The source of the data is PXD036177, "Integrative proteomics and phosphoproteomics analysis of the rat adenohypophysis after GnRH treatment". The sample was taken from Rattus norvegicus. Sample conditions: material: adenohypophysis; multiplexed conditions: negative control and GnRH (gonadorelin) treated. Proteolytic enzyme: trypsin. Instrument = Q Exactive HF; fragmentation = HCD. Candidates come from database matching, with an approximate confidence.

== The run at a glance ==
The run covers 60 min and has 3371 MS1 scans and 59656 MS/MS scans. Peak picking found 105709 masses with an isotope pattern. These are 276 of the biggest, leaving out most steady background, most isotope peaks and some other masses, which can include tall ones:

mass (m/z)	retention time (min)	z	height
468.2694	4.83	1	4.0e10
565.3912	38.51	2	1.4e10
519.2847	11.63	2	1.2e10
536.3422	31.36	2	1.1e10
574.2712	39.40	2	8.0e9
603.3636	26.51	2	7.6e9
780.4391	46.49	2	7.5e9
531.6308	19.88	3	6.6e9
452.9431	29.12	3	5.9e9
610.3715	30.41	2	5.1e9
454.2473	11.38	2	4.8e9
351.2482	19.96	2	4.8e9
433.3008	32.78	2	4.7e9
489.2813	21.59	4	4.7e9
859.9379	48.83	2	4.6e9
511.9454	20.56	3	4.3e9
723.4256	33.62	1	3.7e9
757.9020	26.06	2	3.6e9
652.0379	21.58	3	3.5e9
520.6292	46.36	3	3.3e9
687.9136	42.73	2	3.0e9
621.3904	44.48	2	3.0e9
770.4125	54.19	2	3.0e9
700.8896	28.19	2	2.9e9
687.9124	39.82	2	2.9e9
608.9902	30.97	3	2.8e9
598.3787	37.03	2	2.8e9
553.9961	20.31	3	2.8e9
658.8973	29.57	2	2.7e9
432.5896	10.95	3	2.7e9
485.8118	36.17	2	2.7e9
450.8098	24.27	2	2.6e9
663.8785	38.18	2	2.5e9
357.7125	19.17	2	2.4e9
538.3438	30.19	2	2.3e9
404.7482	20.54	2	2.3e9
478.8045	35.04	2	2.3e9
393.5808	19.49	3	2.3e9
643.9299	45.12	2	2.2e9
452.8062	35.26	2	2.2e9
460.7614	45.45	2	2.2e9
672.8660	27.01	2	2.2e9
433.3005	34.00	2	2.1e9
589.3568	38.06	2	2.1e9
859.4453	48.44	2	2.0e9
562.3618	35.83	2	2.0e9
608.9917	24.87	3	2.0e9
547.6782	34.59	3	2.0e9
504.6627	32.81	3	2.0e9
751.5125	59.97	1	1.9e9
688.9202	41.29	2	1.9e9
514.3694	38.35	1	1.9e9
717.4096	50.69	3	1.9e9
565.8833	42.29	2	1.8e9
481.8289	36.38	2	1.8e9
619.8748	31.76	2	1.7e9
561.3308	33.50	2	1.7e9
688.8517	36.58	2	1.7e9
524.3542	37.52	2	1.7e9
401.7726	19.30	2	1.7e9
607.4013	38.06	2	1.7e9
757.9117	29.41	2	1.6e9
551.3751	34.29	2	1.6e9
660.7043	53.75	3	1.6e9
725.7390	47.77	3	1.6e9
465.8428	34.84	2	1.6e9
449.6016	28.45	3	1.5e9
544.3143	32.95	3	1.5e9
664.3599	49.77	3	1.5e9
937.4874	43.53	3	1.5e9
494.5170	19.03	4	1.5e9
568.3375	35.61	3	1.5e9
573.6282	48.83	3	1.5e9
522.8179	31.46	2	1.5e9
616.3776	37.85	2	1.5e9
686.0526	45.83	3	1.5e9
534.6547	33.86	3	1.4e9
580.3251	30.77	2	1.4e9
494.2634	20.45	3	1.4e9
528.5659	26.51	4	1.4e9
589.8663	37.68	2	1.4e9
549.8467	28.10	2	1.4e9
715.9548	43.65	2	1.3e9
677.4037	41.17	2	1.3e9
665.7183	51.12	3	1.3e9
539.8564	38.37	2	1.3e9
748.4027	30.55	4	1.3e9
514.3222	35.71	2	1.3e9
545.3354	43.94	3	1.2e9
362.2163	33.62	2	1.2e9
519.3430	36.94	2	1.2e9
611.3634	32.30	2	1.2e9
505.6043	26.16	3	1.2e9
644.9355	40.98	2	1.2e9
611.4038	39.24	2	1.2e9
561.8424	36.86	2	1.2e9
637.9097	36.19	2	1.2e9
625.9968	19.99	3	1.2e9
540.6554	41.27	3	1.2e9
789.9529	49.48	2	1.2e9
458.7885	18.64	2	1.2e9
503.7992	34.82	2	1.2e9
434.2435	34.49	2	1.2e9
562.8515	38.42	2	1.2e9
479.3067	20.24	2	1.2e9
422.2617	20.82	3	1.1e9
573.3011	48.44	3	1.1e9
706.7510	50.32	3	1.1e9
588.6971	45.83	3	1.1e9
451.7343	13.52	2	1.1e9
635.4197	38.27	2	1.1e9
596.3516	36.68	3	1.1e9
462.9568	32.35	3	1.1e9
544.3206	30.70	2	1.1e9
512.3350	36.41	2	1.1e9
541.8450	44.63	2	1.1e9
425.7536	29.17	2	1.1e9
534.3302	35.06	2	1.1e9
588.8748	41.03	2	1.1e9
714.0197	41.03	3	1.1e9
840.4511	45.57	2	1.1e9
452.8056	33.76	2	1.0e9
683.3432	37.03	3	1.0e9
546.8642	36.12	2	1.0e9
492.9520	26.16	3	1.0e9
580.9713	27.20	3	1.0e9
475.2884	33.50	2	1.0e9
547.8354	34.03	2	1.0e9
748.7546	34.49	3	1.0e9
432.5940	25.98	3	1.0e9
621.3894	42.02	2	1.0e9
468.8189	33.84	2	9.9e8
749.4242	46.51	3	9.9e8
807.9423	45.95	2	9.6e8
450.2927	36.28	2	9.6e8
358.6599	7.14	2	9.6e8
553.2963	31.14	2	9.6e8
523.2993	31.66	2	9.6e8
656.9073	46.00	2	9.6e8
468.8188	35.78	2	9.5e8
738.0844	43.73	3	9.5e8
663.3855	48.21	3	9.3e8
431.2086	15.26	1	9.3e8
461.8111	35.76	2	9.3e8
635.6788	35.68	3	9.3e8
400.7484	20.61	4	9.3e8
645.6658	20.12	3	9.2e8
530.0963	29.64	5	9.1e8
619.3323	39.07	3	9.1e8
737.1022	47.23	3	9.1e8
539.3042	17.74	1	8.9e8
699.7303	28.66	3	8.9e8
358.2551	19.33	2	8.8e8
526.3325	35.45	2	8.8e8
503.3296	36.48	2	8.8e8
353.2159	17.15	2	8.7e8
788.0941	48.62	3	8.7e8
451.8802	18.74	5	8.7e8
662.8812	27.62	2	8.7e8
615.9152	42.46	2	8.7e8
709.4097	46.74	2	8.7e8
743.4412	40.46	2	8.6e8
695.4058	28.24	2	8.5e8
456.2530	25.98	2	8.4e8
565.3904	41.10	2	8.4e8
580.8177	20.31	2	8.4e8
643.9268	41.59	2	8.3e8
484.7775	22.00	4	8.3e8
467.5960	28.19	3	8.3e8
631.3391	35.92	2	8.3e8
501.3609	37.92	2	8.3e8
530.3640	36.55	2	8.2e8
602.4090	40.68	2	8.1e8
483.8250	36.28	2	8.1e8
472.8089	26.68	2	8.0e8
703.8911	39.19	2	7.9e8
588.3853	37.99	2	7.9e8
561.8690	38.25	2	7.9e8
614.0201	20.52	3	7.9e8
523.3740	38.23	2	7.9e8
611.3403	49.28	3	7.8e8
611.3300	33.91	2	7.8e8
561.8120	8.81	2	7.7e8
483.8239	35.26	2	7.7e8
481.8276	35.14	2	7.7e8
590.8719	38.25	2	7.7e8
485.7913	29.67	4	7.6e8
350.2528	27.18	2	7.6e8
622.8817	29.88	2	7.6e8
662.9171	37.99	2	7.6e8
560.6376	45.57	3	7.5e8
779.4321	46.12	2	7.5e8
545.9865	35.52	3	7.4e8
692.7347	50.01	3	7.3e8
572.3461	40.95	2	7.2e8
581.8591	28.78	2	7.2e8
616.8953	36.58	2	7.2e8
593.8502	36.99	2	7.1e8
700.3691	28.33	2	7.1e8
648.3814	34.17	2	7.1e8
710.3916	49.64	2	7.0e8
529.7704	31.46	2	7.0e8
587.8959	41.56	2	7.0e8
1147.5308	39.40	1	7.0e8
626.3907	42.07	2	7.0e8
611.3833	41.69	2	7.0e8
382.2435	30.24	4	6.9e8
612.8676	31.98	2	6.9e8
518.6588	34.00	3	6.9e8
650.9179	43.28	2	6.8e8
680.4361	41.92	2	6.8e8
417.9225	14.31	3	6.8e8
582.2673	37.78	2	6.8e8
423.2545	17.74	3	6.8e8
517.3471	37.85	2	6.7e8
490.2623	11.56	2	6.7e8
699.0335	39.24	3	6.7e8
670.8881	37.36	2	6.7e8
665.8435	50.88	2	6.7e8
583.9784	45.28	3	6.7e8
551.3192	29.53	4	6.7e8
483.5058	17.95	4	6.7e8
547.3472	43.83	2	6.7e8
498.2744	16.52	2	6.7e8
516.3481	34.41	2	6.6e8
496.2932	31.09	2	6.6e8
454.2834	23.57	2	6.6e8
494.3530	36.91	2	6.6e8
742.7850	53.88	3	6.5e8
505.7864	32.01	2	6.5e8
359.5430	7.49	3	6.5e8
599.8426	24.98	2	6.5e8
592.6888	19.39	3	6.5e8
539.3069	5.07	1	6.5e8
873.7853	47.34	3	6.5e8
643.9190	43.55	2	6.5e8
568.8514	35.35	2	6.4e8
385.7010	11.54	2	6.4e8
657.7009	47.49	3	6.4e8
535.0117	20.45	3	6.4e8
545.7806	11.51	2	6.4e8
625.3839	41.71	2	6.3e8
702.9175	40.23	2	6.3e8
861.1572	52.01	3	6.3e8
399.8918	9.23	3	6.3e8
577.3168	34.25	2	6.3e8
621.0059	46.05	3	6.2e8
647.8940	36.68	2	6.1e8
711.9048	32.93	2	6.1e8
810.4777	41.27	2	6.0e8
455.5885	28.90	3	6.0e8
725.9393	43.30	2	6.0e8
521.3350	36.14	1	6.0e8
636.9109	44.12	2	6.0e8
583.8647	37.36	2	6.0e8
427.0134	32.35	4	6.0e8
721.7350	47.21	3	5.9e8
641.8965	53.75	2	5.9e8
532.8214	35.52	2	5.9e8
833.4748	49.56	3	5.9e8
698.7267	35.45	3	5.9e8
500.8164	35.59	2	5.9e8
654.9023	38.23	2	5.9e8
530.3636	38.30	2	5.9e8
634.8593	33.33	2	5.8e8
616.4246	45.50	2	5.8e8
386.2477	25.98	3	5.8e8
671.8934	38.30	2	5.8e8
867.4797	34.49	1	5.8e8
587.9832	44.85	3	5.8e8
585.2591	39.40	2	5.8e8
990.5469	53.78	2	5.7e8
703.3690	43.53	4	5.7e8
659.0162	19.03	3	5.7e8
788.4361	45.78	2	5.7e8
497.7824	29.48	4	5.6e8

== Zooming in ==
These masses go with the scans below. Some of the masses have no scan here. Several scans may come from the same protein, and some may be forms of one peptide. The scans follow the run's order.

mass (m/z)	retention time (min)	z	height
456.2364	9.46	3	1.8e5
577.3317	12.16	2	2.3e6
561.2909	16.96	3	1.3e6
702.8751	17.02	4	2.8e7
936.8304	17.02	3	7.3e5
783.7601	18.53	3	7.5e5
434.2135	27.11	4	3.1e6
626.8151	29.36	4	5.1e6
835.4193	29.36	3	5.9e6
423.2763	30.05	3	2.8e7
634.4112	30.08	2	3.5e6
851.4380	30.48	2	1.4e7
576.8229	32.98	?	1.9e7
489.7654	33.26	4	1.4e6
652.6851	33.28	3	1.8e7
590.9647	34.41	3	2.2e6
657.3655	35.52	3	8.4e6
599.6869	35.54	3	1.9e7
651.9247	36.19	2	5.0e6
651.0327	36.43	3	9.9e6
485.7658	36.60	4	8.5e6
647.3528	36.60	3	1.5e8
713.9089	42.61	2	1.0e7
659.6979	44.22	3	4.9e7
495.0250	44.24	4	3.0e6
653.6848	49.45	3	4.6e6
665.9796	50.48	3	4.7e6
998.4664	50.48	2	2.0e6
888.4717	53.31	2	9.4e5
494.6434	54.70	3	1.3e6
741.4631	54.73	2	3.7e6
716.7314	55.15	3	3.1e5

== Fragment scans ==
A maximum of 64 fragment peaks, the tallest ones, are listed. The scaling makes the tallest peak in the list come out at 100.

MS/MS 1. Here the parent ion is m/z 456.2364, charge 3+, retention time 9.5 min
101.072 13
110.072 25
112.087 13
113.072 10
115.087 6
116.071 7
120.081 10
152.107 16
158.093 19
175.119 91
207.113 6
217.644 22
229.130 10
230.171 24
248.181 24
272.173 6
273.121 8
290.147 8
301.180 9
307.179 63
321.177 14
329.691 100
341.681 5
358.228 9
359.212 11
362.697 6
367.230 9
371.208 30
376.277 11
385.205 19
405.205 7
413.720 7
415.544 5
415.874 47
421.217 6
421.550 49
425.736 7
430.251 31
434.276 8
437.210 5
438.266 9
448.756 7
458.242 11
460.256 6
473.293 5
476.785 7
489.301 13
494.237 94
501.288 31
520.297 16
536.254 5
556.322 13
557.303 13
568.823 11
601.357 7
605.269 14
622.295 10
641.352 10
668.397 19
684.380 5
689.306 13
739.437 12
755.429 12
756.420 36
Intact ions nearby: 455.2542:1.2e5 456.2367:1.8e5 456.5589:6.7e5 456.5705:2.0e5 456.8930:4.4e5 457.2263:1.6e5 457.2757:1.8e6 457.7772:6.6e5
Peak identities:
- 175.119: y1
- 272.173: y2
- 359.212: b1
- 430.251: b2
- 641.352: b4
- 158.093: y1-NH3
- 101.072: Imm-Q
- 112.087: Imm-R-NH3
- 230.171: tag ion
Proposed peptide: [TMT6plex]-EAPNQDPGGPR (very likely)
Protein: tRNA-dihydrouridine(20) synthase [NAD(P)+]-like (Dus2, A6IYV4)

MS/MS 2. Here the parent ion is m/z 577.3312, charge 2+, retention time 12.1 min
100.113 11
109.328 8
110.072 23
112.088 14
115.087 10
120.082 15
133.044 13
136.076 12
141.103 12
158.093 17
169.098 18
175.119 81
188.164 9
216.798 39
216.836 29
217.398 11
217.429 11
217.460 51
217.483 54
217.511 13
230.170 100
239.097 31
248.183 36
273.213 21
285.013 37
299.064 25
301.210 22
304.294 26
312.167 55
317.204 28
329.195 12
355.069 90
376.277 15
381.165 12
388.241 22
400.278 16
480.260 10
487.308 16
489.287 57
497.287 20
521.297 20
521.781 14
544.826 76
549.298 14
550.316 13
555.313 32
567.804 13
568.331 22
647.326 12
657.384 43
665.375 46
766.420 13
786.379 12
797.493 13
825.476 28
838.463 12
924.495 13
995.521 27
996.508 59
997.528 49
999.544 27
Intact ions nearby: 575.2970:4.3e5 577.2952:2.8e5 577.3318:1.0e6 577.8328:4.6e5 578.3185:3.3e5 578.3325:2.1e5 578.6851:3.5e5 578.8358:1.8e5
Peak identities:
- 175.119: y1
- 329.195: y3
- 497.287: y5
- 568.331: y6
- 665.375: y7
- 766.420: y8
- 317.204: b1
- 388.241: b2
- 489.287: b3
- 657.384: b5
- 825.476: b7
- 158.093: y1-NH3
- 312.167: y3-NH3
- 480.260: y5-NH3
- 112.088: Imm-R-NH3
- 230.170: tag ion
Proposed peptide: [TMT6plex]-SATPAPAPGR (near certain)
Protein: E3 SUMO-protein ligase PIAS3 (Pias3, O70260)

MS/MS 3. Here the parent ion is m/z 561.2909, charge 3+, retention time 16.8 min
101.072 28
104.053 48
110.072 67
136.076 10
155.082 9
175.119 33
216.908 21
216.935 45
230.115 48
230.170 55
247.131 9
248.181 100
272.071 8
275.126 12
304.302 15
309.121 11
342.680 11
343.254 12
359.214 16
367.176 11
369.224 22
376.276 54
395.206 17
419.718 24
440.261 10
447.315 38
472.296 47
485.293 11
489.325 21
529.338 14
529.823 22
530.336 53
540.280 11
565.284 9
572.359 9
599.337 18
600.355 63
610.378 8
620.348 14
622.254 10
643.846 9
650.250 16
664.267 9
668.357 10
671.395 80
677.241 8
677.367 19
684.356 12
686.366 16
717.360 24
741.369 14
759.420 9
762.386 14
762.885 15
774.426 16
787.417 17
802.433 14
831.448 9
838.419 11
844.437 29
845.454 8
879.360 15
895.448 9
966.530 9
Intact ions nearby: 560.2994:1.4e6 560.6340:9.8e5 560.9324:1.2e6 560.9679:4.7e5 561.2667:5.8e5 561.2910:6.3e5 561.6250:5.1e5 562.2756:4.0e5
Peak identities:
- 175.119: y1
- 369.224: y3
- 440.261: y4
- 684.356: y6
- 342.680: y6++
- 741.369: y7
- 838.419: y8
- 419.718: y8++
- 895.448: y9
- 485.293: b3
- 599.337: b4
- 686.366: b5
- 787.417: b6
- 844.437: b7
- 620.348: y6-CH4SO
- 774.426: y8-CH4SO
- 831.448: y9-CH4SO
- 668.357: b5-H2O
- 759.420: a6
- 104.053: Imm-M
- 230.170: tag ion
Proposed peptide: [TMT6plex]-PGTNSTGPGPM[Oxidation]APPR (likely); or [TMT6plex]-PGTNSTGPGP[Oxidation]MAPPR (long shot)
Protein: Transcription intermediary factor 1-beta (Trim28, O08629)

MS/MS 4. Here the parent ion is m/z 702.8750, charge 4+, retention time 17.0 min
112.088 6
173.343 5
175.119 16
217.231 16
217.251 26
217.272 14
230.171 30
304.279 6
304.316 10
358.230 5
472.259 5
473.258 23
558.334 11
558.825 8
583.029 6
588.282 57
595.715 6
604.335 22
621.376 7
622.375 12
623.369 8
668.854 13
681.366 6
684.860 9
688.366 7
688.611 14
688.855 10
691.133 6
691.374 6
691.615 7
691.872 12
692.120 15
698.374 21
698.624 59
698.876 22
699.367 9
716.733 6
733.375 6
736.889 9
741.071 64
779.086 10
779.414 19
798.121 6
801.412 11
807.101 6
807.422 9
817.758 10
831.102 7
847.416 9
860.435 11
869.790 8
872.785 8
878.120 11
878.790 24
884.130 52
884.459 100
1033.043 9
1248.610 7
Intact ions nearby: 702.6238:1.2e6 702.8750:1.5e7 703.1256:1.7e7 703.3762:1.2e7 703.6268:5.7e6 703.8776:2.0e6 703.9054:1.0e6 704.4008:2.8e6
Peak identities:
- 175.119: y1
- 604.335: y10++
- 668.854: y11++
- 733.375: y12++
- 847.416: y15++
- 741.071: y18+++
- 779.414: y19+++
- 817.758: y20+++
- 358.230: b1
- 473.258: b2
- 588.282: b3
- 558.334: b6++
- 736.889: b10++
- 801.412: b11++
- 807.101: b17+++
- 878.790: b20+++
- 698.374: p-H2O++++
- 698.624: p-NH3++++
- 112.088: Imm-R-NH3
- 230.171: tag ion
- 698.876: p-NH3++++ M+1
Proposed peptide: [TMT6plex]-QDDLGK[TMT6plex]GGNEESTK[TMT6plex]TGNAGSR (very likely)
Protein: Superoxide dismutase [Cu-Zn] (Sod1, P07632)

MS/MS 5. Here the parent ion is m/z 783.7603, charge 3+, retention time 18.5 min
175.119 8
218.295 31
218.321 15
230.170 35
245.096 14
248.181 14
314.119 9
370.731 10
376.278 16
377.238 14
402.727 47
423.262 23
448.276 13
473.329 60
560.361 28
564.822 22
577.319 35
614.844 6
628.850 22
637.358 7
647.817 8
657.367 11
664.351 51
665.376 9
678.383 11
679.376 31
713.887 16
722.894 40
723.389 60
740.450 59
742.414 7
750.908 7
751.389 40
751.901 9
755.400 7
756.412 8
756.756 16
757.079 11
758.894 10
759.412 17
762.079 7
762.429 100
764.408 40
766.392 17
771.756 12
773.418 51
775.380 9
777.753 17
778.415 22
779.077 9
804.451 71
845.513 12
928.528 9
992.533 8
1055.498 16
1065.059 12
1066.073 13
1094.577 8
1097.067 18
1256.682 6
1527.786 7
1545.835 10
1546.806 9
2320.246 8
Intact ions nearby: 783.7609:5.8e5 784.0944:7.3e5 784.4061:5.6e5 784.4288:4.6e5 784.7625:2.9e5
Peak identities:
- 376.278: y1
- 473.329: y2
- 560.361: y3
- 804.451: y5
- 402.727: y5++
- 992.533: y7
- 845.513: b3
- 423.262: b3++
- 564.822: b6++
- 1256.682: b7
- 628.850: b7++
- 679.376: b8++
- 722.894: b9++
- 1545.835: b10
- 773.418: b10++
- 740.450: y5-CH4SO
- 370.731: y5-CH4SO++
- 928.528: y7-CH4SO
- 713.887: b9-H2O++
- 764.408: b10-H2O++
- 762.429: p-CH4SO+++
- 777.753: p-H2O+++
- 230.170: tag ion
- 723.389: b9++ M+1
Proposed peptide: [TMT6plex]-EK[TMT6plex]EPGEQTSTPM[Oxidation]SPK[TMT6plex] (near certain)
Protein: Huntingtin (Htt, P51111)

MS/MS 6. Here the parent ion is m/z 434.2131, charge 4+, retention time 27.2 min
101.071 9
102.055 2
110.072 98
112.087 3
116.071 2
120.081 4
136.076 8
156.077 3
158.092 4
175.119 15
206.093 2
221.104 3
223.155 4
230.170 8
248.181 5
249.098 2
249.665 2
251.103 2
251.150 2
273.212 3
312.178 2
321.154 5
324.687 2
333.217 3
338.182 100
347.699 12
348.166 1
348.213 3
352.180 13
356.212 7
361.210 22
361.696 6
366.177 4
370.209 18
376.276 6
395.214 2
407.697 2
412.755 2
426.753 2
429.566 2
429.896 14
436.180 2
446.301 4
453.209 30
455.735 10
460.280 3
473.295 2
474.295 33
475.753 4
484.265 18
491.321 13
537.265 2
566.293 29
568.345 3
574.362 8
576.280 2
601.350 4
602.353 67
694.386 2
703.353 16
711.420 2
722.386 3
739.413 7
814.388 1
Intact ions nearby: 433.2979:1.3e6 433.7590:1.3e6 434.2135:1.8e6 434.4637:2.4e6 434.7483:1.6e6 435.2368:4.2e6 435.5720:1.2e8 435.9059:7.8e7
Peak identities:
- 175.119: y1
- 312.178: y2
- 324.687: b3++
- 455.735: b5++
- 537.265: b6++
- 158.092: y1-NH3
- 395.214: y3-CH4SO
- 110.072: Imm-H
- 112.087: Imm-R-NH3
- 120.081: Imm-F
- 136.076: Imm-Y
- 230.170: tag ion
Proposed peptide: [TMT6plex]-RFDFDYTTM[Oxidation]HR (near certain)
Protein: Ubiquitin carboxyl-terminal hydrolase 47 (Usp47, A0A8I6A571)

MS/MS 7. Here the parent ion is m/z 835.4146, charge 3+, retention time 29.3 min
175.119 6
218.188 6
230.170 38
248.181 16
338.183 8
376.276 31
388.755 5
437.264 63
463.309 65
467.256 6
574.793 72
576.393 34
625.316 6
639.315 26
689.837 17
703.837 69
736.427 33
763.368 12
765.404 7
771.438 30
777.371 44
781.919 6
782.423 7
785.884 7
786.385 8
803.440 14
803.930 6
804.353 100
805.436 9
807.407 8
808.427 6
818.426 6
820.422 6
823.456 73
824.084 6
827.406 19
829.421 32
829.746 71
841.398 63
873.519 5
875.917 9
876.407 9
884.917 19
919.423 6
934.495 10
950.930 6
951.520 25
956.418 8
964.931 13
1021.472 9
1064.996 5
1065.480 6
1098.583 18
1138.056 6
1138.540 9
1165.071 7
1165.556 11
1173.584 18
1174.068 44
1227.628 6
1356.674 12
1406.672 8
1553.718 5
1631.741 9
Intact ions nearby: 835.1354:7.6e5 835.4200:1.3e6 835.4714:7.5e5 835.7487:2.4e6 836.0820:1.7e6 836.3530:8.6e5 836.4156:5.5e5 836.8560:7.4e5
Peak identities:
- 376.276: y1
- 463.309: y2
- 576.393: y3
- 736.427: y4
- 823.456: y5
- 951.520: y6
- 1098.583: y7
- 1227.628: y8
- 1356.674: y9
- 1631.741: y11
- 873.519: b4
- 437.264: b4++
- 574.793: b6++
- 639.315: b7++
- 1406.672: b8
- 703.837: b8++
- 777.371: b9++
- 841.398: b10++
- 884.917: b11++
- 964.931: b12++
- 1021.472: b13++
- 1064.996: b14++
- 934.495: y6-NH3
- 467.256: y6-H2O++
- 875.917: b11-H2O++
- 876.407: b11-NH3++
- 956.418: b12-NH3++
- 829.421: p-H2O+++
- 829.746: p-NH3+++
- 230.170: tag ion
Proposed peptide: [TMT6plex]-GK[TMT6plex]NDC[Carbamidomethyl]DEEFQSC[Carbamidomethyl]LSK[TMT6plex] (very likely)
Protein: Group XIIA secretory phospholipase A2 (Pla2g12a, B0K018)

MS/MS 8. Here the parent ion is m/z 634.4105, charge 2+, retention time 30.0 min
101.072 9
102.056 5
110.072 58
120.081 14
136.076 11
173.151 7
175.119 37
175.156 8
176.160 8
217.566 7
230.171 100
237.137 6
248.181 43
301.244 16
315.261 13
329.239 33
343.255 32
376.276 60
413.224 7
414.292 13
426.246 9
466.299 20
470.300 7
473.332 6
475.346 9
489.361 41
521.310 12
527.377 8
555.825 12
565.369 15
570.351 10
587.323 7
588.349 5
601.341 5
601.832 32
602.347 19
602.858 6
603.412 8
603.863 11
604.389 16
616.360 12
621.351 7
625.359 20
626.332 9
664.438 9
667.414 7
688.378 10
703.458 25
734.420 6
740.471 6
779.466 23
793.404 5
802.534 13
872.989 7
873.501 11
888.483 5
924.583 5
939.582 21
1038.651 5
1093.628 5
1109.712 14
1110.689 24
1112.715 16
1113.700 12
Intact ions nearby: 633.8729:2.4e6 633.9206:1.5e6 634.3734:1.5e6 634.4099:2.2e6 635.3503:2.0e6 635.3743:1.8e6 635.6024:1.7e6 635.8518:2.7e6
Peak identities:
- 376.276: y1
- 489.361: y2
- 604.389: y3
- 703.458: y4
- 802.534: y5
- 939.582: y6
- 470.300: y6++
- 329.239: b1
- 466.299: b2
- 565.369: b3
- 664.438: b4
- 779.466: b5
- 301.244: a1
- 110.072: Imm-H
- 230.171: tag ion
Proposed peptide: [TMT6plex]-VHVVDLK[TMT6plex] (near certain)
Protein: Ubiquitin carboxyl-terminal hydrolase 47 (Usp47, A0A8I6A571)

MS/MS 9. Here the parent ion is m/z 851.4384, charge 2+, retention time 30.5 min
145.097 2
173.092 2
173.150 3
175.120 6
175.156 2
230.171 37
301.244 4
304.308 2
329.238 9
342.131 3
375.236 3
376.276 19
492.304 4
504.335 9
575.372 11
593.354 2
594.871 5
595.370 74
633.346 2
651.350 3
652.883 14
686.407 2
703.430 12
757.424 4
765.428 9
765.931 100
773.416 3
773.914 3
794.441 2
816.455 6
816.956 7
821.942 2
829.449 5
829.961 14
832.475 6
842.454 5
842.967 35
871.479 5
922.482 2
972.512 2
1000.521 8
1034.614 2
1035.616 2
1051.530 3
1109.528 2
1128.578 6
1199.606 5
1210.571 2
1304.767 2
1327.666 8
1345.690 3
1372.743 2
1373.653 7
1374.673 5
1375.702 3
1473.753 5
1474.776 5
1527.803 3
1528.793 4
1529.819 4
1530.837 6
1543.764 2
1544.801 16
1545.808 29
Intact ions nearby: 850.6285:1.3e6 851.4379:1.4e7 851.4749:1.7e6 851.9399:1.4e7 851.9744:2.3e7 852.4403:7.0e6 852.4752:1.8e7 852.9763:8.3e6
Peak identities:
- 175.120: y1
- 375.236: y3
- 651.350: y5
- 1109.528: y9
- 1210.571: y10
- 1373.653: y11
- 329.238: b1
- 492.304: b2
- 593.354: b3
- 922.482: b6
- 1051.530: b7
- 633.346: y5-H2O
- 301.244: a1
- 230.171: tag ion
Proposed peptide: [TMT6plex]-VYTSNQEFETVR (very likely)
Protein: Ubiquitin carboxyl-terminal hydrolase 47 (Usp47, A0A8I6A571)

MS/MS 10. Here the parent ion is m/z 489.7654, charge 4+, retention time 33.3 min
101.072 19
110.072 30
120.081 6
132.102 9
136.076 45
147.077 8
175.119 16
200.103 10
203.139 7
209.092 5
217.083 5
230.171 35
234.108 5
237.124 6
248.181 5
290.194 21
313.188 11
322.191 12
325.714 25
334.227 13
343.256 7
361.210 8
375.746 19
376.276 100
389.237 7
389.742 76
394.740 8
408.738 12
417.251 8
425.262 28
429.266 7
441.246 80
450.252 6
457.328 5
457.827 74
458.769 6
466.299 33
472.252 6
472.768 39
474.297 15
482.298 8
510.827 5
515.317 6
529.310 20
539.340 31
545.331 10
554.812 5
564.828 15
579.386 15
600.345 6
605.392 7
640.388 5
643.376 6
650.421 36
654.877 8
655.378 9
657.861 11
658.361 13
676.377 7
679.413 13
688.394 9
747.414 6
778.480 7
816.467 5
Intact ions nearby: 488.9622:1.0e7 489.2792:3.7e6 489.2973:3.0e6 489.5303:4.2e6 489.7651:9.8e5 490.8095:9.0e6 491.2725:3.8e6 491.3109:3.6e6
Peak identities:
- 376.276: y1
- 472.252: y6++
- 361.210: b1
- 474.297: b2
- 688.394: b4
- 110.072: Imm-H
- 230.171: tag ion
Proposed peptide: [TMT6plex]-MIVDPVEPHGEM[Oxidation]K[TMT6plex] (very likely)
Protein: Transcription intermediary factor 1-beta (Trim28, O08629)

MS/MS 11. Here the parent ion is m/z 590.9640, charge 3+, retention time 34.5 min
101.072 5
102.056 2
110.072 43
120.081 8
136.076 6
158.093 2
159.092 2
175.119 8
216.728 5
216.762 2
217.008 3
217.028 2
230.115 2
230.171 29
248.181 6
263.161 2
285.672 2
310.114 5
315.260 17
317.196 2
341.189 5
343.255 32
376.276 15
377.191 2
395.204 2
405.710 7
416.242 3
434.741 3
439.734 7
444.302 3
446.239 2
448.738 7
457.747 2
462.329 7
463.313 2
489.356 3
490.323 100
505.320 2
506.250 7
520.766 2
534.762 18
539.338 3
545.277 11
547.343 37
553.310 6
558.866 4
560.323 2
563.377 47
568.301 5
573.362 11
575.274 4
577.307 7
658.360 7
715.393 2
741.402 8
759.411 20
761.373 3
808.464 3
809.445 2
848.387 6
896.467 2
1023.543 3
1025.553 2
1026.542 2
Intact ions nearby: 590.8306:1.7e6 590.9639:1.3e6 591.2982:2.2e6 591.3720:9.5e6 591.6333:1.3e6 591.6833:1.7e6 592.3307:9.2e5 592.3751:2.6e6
Peak identities:
- 175.119: y1
- 317.196: y3
- 446.239: y4
- 575.274: y5
- 848.387: y7
- 416.242: b1
- 553.310: b2
- 341.189: b3++
- 405.710: b4++
- 158.093: y1-NH3
- 101.072: Imm-Q
- 102.056: Imm-E
- 110.072: Imm-H
- 159.092: Imm-W
- 230.171: tag ion
Proposed peptide: [TMT6plex]-WHQELSWEEAAR (near certain)
Protein: Selenoprotein N (Selenon, F1LTZ2)

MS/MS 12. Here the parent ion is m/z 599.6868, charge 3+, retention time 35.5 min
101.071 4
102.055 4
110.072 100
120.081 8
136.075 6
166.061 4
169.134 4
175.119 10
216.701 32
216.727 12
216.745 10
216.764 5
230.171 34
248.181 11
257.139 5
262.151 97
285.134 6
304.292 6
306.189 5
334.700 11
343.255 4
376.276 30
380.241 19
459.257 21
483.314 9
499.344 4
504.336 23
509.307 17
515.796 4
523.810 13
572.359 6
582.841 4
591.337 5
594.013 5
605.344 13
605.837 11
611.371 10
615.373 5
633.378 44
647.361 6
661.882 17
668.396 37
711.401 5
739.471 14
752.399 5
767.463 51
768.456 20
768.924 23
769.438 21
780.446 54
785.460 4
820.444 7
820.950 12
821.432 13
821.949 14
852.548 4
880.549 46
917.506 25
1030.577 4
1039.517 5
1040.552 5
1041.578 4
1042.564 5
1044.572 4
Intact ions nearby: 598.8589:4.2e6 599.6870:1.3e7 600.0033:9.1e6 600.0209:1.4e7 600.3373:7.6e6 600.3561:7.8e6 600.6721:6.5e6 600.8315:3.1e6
Peak identities:
- 376.276: y1
- 504.336: y2
- 633.378: y3
- 780.446: y4
- 917.506: y5
- 459.257: y5++
- 515.796: y6++
- 483.314: b3
- 611.371: b4
- 668.396: b5
- 767.463: b6
- 880.549: b7
- 509.307: b8++
- 582.841: b9++
- 647.361: b10++
- 615.373: y3-H2O
- 739.471: a6
- 852.548: a7
- 594.013: p-NH3+++
- 257.139: int. HF-CO
- 285.134: int. HF
- 101.071: Imm-Q
- 102.055: Imm-E
- 110.072: Imm-H
- 120.081: Imm-F
- 230.171: tag ion
Proposed peptide: [TMT6plex]-GPVQGVIHFEQK[TMT6plex] (near certain)
Protein: Superoxide dismutase [Cu-Zn] (Sod1, P07632)

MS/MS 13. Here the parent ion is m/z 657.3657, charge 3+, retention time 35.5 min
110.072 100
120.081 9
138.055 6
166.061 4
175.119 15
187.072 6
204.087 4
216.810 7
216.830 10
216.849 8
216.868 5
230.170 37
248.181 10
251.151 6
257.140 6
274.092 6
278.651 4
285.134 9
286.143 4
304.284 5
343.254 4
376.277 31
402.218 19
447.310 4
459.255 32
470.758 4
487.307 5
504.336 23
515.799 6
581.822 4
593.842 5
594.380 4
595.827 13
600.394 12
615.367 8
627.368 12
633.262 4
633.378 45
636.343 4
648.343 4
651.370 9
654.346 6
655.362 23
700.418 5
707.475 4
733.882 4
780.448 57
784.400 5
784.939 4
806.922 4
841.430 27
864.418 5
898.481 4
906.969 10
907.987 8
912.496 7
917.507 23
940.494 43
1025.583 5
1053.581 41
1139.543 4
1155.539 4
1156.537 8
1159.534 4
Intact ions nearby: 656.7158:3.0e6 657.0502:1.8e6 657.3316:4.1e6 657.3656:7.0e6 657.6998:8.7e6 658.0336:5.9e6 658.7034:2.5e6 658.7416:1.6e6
Against scan 12, this peptide measures about 173.04 Da heavier. The two peak together, so the shorter may have broken off the longer in the ion source. Shared peaks include that scan's y1, y2, y3, y4, y5, y5++ and y6++. Moved by the same mass, divided by the ion's charge: that scan's b4 to 784.400 (b6 here), b5 to 841.430 (b7 here), b6 to 940.494 (b8 here), b7 to 1053.581 (b9 here), b8++ to 595.827 (b10++ here).
Peak identities:
- 376.277: y1
- 504.336: y2
- 633.378: y3
- 780.448: y4
- 917.507: y5
- 459.255: y5++
- 515.799: y6++
- 593.842: y8++
- 784.939: y12++
- 402.218: b2
- 655.362: b5
- 784.400: b6
- 841.430: b7
- 940.494: b8
- 1053.581: b9
- 595.827: b10++
- 733.882: b12++
- 487.307: y2-NH3
- 615.367: y3-H2O
- 627.368: a5
- 912.496: a8
- 1025.583: a9
- 187.072: int. Q[Deamidated]G
- 251.151: int. IH
- 257.140: int. HF-CO
- 285.134: int. HF
- 286.143: int. VQ[Deamidated]G
- 110.072: Imm-H
- 120.081: Imm-F
- 230.170: tag ion
Proposed peptide: [TMT6plex]-GDGPVQ[Deamidated]GVIHFEQK[TMT6plex] (near certain)
Protein: Superoxide dismutase [Cu-Zn] (Sod1, P07632)

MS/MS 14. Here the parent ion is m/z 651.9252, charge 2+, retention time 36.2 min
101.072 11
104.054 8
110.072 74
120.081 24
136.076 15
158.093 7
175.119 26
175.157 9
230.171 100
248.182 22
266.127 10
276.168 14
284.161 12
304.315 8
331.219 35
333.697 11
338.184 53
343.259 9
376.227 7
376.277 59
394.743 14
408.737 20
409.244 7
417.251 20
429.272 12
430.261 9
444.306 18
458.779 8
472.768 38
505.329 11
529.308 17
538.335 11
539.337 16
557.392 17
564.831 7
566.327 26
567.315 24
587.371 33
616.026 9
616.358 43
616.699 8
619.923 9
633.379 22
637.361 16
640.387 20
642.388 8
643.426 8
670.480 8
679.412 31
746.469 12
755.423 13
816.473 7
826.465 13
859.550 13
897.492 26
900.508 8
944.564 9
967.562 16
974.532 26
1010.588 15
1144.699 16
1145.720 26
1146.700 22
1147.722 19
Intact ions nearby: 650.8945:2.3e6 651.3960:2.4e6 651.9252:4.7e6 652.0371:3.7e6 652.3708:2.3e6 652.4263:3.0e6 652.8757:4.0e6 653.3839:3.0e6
Peak identities:
- 376.277: y1
- 505.329: y2
- 633.379: y3
- 746.469: y4
- 859.550: y5
- 331.219: b1
- 444.306: b2
- 557.392: b3
- 670.480: b4
- 616.358: y3-NH3
- 643.426: p-NH3++
- 101.072: Imm-Q
- 230.171: tag ion
Proposed peptide: [TMT6plex]-TIILQEK[TMT6plex] (near certain)
Protein: Ribitol xylosyltransferase 1 (Rxylt1, Q4V8J9)
Likely co-fragmented peptide: [TMT6plex]-AQHLHQLAADTYK[TMT6plex] (3+, m/z 652.04): b2 429.272, b3 566.327, y3 640.387, b4 679.412, y4 755.423, b5 816.473, y6 897.492

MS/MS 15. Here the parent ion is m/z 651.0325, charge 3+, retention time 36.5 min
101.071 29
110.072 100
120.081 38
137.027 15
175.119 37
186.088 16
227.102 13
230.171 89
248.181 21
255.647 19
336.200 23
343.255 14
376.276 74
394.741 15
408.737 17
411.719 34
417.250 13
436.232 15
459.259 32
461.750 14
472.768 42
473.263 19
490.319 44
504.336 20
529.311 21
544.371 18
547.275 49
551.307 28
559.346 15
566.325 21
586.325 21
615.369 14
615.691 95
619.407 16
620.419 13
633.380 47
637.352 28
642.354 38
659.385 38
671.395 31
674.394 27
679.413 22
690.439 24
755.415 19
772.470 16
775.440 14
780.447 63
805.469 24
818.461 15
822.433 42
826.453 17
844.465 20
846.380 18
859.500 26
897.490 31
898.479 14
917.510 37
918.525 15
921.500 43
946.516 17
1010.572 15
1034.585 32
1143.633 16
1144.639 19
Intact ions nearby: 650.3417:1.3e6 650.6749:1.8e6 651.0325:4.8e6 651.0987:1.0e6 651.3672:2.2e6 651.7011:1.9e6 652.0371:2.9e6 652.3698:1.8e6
Against scan 13, the neutral mass is about 19.00 Da lighter. The peaks in common include that scan's y1, y2, y3, y4, y5 and y5++. Shifted by that mass, divided by the ion's charge: that scan's b7 to 822.433, b8 to 921.500, b9 to 1034.585, b10++ to 586.325.
Peak identities:
- 376.276: y1
- 504.336: y2
- 633.380: y3
- 780.447: y4
- 917.510: y5
- 459.259: y5++
- 637.352: b5
- 822.433: b7
- 921.500: b8
- 1034.585: b9
- 586.325: b10++
- 615.369: y3-H2O
- 775.440: y12-H2O++
- 101.071: Imm-Q
- 110.072: Imm-H
- 120.081: Imm-F
- 230.171: tag ion
Proposed peptide: [TMT6plex]-GD[Dehydrated]GPVQGVIHFEQK[TMT6plex] (likely)
Protein: Superoxide dismutase [Cu-Zn] (Sod1, P07632), if the peptide is right

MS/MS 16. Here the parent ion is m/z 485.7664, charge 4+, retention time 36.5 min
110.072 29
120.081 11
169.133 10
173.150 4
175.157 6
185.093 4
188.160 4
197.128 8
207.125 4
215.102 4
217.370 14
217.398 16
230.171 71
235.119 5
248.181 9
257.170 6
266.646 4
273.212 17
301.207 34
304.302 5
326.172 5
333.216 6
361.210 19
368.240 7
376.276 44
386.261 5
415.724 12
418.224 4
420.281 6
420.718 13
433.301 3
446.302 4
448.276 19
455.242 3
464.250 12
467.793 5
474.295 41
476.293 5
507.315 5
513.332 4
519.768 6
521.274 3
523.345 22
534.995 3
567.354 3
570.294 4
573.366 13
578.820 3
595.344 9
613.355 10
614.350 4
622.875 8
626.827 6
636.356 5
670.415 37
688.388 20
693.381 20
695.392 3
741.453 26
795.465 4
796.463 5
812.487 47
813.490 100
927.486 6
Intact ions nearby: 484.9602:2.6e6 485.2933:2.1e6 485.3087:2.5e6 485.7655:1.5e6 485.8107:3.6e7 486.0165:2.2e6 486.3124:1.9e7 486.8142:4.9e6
Against scan 10, the neutral mass is about 16.00 Da lighter. Shared peaks include that scan's b1, b2, b4 and y1. Shifted by that mass, divided by the ion's charge: scan 10's y6++ to 464.250.
Peak identities:
- 376.276: y1
- 507.315: y2
- 636.356: y3
- 693.381: y4
- 415.724: y5++
- 927.486: y6
- 464.250: y6++
- 626.827: y9++
- 418.224: y9+++
- 361.210: b1
- 474.295: b2
- 573.366: b3
- 688.388: b4
- 455.242: y6-H2O++
- 519.768: y7-H2O++
- 333.216: a1
- 446.302: a2
- 326.172: int. PVE
- 110.072: Imm-H
- 230.171: tag ion
Proposed peptide: [TMT6plex]-MIVDPVEPHGEMK[TMT6plex] (near certain)
Protein: Transcription intermediary factor 1-beta (Trim28, O08629)

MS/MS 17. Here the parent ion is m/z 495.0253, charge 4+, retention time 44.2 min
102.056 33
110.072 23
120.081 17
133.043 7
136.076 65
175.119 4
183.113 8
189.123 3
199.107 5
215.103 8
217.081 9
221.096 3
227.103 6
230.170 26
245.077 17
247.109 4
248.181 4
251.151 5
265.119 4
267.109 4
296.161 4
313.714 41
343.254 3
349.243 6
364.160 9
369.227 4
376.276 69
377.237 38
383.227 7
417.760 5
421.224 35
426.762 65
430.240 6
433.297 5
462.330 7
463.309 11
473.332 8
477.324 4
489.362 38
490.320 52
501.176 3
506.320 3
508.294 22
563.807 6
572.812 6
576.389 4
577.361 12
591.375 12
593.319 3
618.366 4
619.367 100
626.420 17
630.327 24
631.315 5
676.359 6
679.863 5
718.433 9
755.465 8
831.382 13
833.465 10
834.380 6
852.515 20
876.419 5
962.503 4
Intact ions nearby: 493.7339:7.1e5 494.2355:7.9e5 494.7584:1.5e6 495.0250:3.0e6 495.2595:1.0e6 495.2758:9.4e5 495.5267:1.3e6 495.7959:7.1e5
Peak identities:
- 376.276: y1
- 489.362: y2
- 626.420: y3
- 313.714: y3++
- 755.465: y4
- 852.515: y5
- 426.762: y5++
- 508.294: y6++
- 572.812: y7++
- 630.327: y8++
- 679.863: y9++
- 377.237: b1
- 490.320: b2
- 619.367: b3
- 718.433: b4
- 833.465: b5
- 962.503: b6
- 369.227: y4-H2O++
- 417.760: y5-H2O++
- 563.807: y7-H2O++
- 349.243: a1
- 462.330: a2
- 591.375: a3
- 199.107: int. PE-CO
- 215.103: int. VD
- 217.081: int. DE-CO
- 227.103: int. PE
- 245.077: int. DE
- 251.151: int. HI
- 267.109: int. EH
- 364.160: int. PEH
- 102.056: Imm-E
- 110.072: Imm-H
- 120.081: Imm-F
- 136.076: Imm-Y
- 230.170: tag ion
Proposed peptide: [TMT6plex]-FLEVDEYPEHIK[TMT6plex] (near certain)
Protein: Ubiquitin carboxyl-terminal hydrolase 47 (Usp47, A0A8I6A571)

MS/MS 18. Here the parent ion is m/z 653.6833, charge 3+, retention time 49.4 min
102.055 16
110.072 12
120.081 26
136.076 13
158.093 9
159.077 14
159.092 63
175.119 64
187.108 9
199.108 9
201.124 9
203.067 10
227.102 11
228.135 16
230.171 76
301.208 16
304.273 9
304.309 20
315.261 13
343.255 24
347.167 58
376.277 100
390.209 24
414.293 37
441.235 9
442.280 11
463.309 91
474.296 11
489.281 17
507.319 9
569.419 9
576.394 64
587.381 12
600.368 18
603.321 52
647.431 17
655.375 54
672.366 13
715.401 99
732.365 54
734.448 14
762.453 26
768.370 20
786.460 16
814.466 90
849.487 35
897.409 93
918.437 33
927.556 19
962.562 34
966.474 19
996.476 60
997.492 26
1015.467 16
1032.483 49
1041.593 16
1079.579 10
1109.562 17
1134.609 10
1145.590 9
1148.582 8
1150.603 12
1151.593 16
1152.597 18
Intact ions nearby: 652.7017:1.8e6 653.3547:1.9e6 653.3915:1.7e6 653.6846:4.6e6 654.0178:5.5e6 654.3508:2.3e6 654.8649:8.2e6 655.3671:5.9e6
Peak identities: none
Proposed peptide: none found

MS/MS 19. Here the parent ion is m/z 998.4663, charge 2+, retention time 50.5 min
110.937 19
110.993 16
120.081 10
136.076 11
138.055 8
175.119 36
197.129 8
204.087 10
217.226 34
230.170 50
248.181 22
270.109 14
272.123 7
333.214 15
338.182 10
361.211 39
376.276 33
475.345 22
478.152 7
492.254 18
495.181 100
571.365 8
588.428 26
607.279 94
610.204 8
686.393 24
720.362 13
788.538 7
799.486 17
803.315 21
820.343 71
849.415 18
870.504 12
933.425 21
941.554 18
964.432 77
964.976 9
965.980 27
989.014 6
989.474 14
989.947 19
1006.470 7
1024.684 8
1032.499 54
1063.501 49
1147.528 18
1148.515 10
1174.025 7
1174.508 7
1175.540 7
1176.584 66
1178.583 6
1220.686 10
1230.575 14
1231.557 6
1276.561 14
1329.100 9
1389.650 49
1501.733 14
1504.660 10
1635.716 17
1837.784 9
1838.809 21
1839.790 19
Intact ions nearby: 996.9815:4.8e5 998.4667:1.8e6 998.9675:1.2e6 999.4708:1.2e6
Peak identities:
- 175.119: y1
- 495.181: y3
- 610.204: y4
- 820.343: y6
- 933.425: y7
- 1032.499: y8
- 1147.528: y9
- 1276.561: y10
- 1389.650: y11
- 1635.716: y13
- 361.211: b1
- 492.254: b2
- 607.279: b3
- 720.362: b4
- 964.432: b6
- 1063.501: b7
- 1176.584: b8
- 478.152: y3-NH3
- 803.315: y6-NH3
- 333.214: a1
- 989.947: p-NH3++
- 230.170: tag ion
Proposed peptide: [TMT6plex]-MMDLEDVIPLDC[Carbamidomethyl]C[Carbamidomethyl]R (near certain)
Protein: Ubiquitin carboxyl-terminal hydrolase 47 (Usp47, A0A8I6A571)

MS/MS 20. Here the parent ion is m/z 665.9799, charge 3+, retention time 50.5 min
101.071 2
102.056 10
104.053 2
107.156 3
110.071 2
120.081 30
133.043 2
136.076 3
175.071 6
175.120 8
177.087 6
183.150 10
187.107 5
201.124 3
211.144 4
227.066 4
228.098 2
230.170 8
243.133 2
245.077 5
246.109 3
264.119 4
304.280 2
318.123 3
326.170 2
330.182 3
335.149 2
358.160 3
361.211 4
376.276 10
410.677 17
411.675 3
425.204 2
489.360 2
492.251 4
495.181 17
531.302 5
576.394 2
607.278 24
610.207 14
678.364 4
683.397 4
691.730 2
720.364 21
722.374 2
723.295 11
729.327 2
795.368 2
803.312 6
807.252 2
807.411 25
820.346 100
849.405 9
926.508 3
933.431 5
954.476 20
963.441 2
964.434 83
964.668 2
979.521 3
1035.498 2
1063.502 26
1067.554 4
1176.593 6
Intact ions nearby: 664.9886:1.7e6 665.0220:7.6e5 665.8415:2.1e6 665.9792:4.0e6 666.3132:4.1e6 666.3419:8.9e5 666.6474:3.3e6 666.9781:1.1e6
Same neutral mass as scan 19, at another charge and at about the same time. Recurring here: that scan's b6, b7, b8, y1, y3, y4, y6 and y7.
Peak identities:
- 175.120: y1
- 335.149: y2
- 495.181: y3
- 610.207: y4
- 723.295: y5
- 820.346: y6
- 410.677: y6++
- 933.431: y7
- 361.211: b1
- 492.251: b2
- 607.278: b3
- 720.364: b4
- 849.405: b5
- 964.434: b6
- 1063.502: b7
- 1176.593: b8
- 318.123: y2-NH3
- 803.312: y6-NH3
- 183.150: int. IP-CO
- 211.144: int. IP
- 227.066: int. ED-H2O
- 243.133: int. LE
- 245.077: int. ED
- 326.170: int. PLD
- 358.160: int. DLE
- 102.056: Imm-E
- 104.053: Imm-M
- 133.043: Imm-C(cam)
- 230.170: tag ion
Proposed peptide: [TMT6plex]-MMDLEDVIPLDC[Carbamidomethyl]C[Carbamidomethyl]R (near certain)
Protein: Ubiquitin carboxyl-terminal hydrolase 47 (Usp47, A0A8I6A571)

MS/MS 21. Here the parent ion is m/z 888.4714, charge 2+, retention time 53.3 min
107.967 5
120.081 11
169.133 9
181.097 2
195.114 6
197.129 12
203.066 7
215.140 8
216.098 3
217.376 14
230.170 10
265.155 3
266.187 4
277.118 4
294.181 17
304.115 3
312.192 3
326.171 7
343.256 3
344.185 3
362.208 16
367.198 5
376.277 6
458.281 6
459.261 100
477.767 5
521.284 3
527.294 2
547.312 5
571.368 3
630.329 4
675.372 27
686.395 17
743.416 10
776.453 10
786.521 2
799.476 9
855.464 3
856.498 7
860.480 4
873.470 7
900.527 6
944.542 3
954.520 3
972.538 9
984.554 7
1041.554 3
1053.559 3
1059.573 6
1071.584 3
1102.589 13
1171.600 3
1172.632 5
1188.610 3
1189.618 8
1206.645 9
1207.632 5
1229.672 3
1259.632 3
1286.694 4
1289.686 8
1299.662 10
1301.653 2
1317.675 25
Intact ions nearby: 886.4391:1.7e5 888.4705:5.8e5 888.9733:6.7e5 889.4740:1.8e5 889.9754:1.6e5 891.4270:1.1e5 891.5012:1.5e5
Peak identities:
- 265.155: y2
- 362.208: y3
- 459.261: y4
- 343.256: b1
- 458.281: b2
- 571.368: b3
- 686.395: b4
- 799.476: b5
- 900.527: b6
- 1102.589: b8
- 1189.618: b9
- 1317.675: b10
- 1171.600: b9-H2O
- 1299.662: b10-H2O
- 1289.686: a10
- 169.133: int. PV-CO
- 195.114: int. PP
- 197.129: int. PV
- 203.066: int. SD
- 215.140: int. LT
- 216.098: int. SQ
- 294.181: int. PPV
- 304.115: int. TSD
- 120.081: Imm-F
- 230.170: tag ion
Proposed peptide: [TMT6plex]-LDLDLTSDSQPPVF (near certain)
Protein: Transcription intermediary factor 1-beta (Trim28, O08629)

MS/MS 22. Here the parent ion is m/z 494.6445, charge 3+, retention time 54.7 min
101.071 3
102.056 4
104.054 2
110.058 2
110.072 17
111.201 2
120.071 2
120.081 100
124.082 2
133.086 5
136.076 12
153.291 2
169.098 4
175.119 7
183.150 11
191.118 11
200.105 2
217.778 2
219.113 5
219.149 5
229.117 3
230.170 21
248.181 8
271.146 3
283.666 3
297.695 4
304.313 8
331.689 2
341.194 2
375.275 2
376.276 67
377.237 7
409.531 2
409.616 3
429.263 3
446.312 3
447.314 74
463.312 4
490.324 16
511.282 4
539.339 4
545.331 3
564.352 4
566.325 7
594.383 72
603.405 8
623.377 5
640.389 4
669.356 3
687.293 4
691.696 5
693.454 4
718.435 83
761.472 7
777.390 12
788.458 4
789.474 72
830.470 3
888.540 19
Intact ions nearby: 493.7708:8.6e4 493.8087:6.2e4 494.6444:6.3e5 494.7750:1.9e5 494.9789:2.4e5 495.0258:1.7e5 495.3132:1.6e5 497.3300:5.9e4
Peak identities:
- 376.276: y1
- 447.314: y2
- 594.383: y3
- 297.695: y3++
- 693.454: y4
- 377.237: b1
- 490.324: b2
- 603.405: b3
- 718.435: b4
- 789.474: b5
- 888.540: b6
- 761.472: a5
- 191.118: int. FA-CO
- 219.113: int. FA
- 229.117: int. LD
- 120.081: Imm-F
- 230.170: tag ion
Proposed peptide: [TMT6plex]-FLLDAVFAK[TMT6plex] (near certain)
Protein: Ubiquitin carboxyl-terminal hydrolase 47 (Usp47, A0A8I6A571)

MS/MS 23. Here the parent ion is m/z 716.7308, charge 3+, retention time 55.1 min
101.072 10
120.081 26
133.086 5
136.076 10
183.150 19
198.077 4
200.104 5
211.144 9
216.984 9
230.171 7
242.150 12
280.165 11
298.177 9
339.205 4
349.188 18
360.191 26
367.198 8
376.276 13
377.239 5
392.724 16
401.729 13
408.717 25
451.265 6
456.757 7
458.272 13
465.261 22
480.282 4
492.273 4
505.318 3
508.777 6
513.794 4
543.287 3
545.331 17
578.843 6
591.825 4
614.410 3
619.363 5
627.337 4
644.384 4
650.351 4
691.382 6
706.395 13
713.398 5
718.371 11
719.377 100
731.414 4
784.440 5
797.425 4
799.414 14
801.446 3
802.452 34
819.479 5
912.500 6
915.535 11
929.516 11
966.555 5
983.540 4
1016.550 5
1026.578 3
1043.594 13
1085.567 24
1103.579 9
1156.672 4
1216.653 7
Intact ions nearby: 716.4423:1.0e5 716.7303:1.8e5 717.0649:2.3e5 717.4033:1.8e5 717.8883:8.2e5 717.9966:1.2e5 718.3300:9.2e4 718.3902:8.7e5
Peak identities:
- 376.276: y1
- 505.318: y2
- 619.363: y3
- 706.395: y4
- 819.479: y5
- 966.555: y6
- 627.337: b3
- 799.414: b5
- 912.500: b6
- 983.540: b7
- 802.452: y5-NH3
- 401.729: y5-NH3++
- 101.072: Imm-Q
- 120.081: Imm-F
- 136.076: Imm-Y
- 230.171: tag ion
Proposed peptide: [TMT6plex]-SFYTAIAQAFLSNEK[TMT6plex] (near certain)
Protein: E3 ubiquitin-protein ligase UBR5 (Ubr5, Q62671)

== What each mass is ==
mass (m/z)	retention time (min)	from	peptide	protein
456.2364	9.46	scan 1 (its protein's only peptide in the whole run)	[TMT6plex]-EAPNQDPGGPR	Dus2 (rests on one peptide)
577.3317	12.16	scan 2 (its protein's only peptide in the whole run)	[TMT6plex]-SATPAPAPGR	Pias3 (rests on one peptide)
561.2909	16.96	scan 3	[TMT6plex]-PGTNSTGPGPM[Oxidation]APPR (site uncertain)	Trim28
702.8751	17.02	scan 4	[TMT6plex]-QDDLGK[TMT6plex]GGNEESTK[TMT6plex]TGNAGSR	Sod1
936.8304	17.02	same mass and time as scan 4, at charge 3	[TMT6plex]-QDDLGK[TMT6plex]GGNEESTK[TMT6plex]TGNAGSR	Sod1
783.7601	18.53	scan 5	[TMT6plex]-EK[TMT6plex]EPGEQTSTPM[Oxidation]SPK[TMT6plex]	Htt
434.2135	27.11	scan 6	[TMT6plex]-RFDFDYTTM[Oxidation]HR	Usp47
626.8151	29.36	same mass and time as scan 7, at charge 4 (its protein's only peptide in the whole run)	[TMT6plex]-GK[TMT6plex]NDC[Carbamidomethyl]DEEFQSC[Carbamidomethyl]LSK[TMT6plex]	Pla2g12a (rests on one peptide)
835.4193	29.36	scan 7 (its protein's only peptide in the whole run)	[TMT6plex]-GK[TMT6plex]NDC[Carbamidomethyl]DEEFQSC[Carbamidomethyl]LSK[TMT6plex]	Pla2g12a (rests on one peptide)
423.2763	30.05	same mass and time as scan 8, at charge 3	[TMT6plex]-VHVVDLK[TMT6plex]	Usp47
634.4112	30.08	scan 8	[TMT6plex]-VHVVDLK[TMT6plex]	Usp47
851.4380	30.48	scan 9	[TMT6plex]-VYTSNQEFETVR	Usp47
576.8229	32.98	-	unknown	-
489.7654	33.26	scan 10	[TMT6plex]-MIVDPVEPHGEM[Oxidation]K[TMT6plex]	Trim28
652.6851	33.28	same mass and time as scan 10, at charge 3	[TMT6plex]-MIVDPVEPHGEM[Oxidation]K[TMT6plex]	Trim28
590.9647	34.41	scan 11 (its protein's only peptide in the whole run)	[TMT6plex]-WHQELSWEEAAR	Selenon (rests on one peptide)
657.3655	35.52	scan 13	[TMT6plex]-GDGPVQ[Deamidated]GVIHFEQK[TMT6plex]	Sod1
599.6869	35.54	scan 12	[TMT6plex]-GPVQGVIHFEQK[TMT6plex]	Sod1
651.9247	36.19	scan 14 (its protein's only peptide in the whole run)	[TMT6plex]-TIILQEK[TMT6plex]	Rxylt1 (rests on one peptide)
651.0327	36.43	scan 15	[TMT6plex]-GD[Dehydrated]GPVQGVIHFEQK[TMT6plex] (uncertain)	Sod1, if the peptide is right
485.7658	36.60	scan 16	[TMT6plex]-MIVDPVEPHGEMK[TMT6plex]	Trim28
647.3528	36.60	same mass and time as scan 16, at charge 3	[TMT6plex]-MIVDPVEPHGEMK[TMT6plex]	Trim28
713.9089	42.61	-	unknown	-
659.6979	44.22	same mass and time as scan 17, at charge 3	[TMT6plex]-FLEVDEYPEHIK[TMT6plex]	Usp47
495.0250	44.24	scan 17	[TMT6plex]-FLEVDEYPEHIK[TMT6plex]	Usp47
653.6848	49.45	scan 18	unknown	-
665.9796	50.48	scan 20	[TMT6plex]-MMDLEDVIPLDC[Carbamidomethyl]C[Carbamidomethyl]R	Usp47
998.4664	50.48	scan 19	[TMT6plex]-MMDLEDVIPLDC[Carbamidomethyl]C[Carbamidomethyl]R	Usp47
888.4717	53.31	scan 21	[TMT6plex]-LDLDLTSDSQPPVF	Trim28
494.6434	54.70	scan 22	[TMT6plex]-FLLDAVFAK[TMT6plex]	Usp47
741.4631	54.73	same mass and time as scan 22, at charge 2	[TMT6plex]-FLLDAVFAK[TMT6plex]	Usp47
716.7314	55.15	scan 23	[TMT6plex]-SFYTAIAQAFLSNEK[TMT6plex]	Ubr5

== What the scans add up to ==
- Scans 3, 10, 16 and 21: 3 peptides of Transcription intermediary factor 1-beta (Trim28, O08629). These scans cover residues 380-392, 415-429 and 494-507 of its 835 residues.
- Scans 4, 12 and 13: 3 peptides of Superoxide dismutase [Cu-Zn] (Sod1, P07632). These scans cover residues 11-24 and 124-144 of its 154 residues. Scan 15 may belong here too.
- Scans 6, 8, 9, 17, 19, 20 and 22: 6 peptides of Ubiquitin carboxyl-terminal hydrolase 47 (Usp47, A0A8I6A571). These scans cover residues 392-402, 592-603, 664-677, 738-744, 1105-1116 and 1160-1168 of its 1395 residues.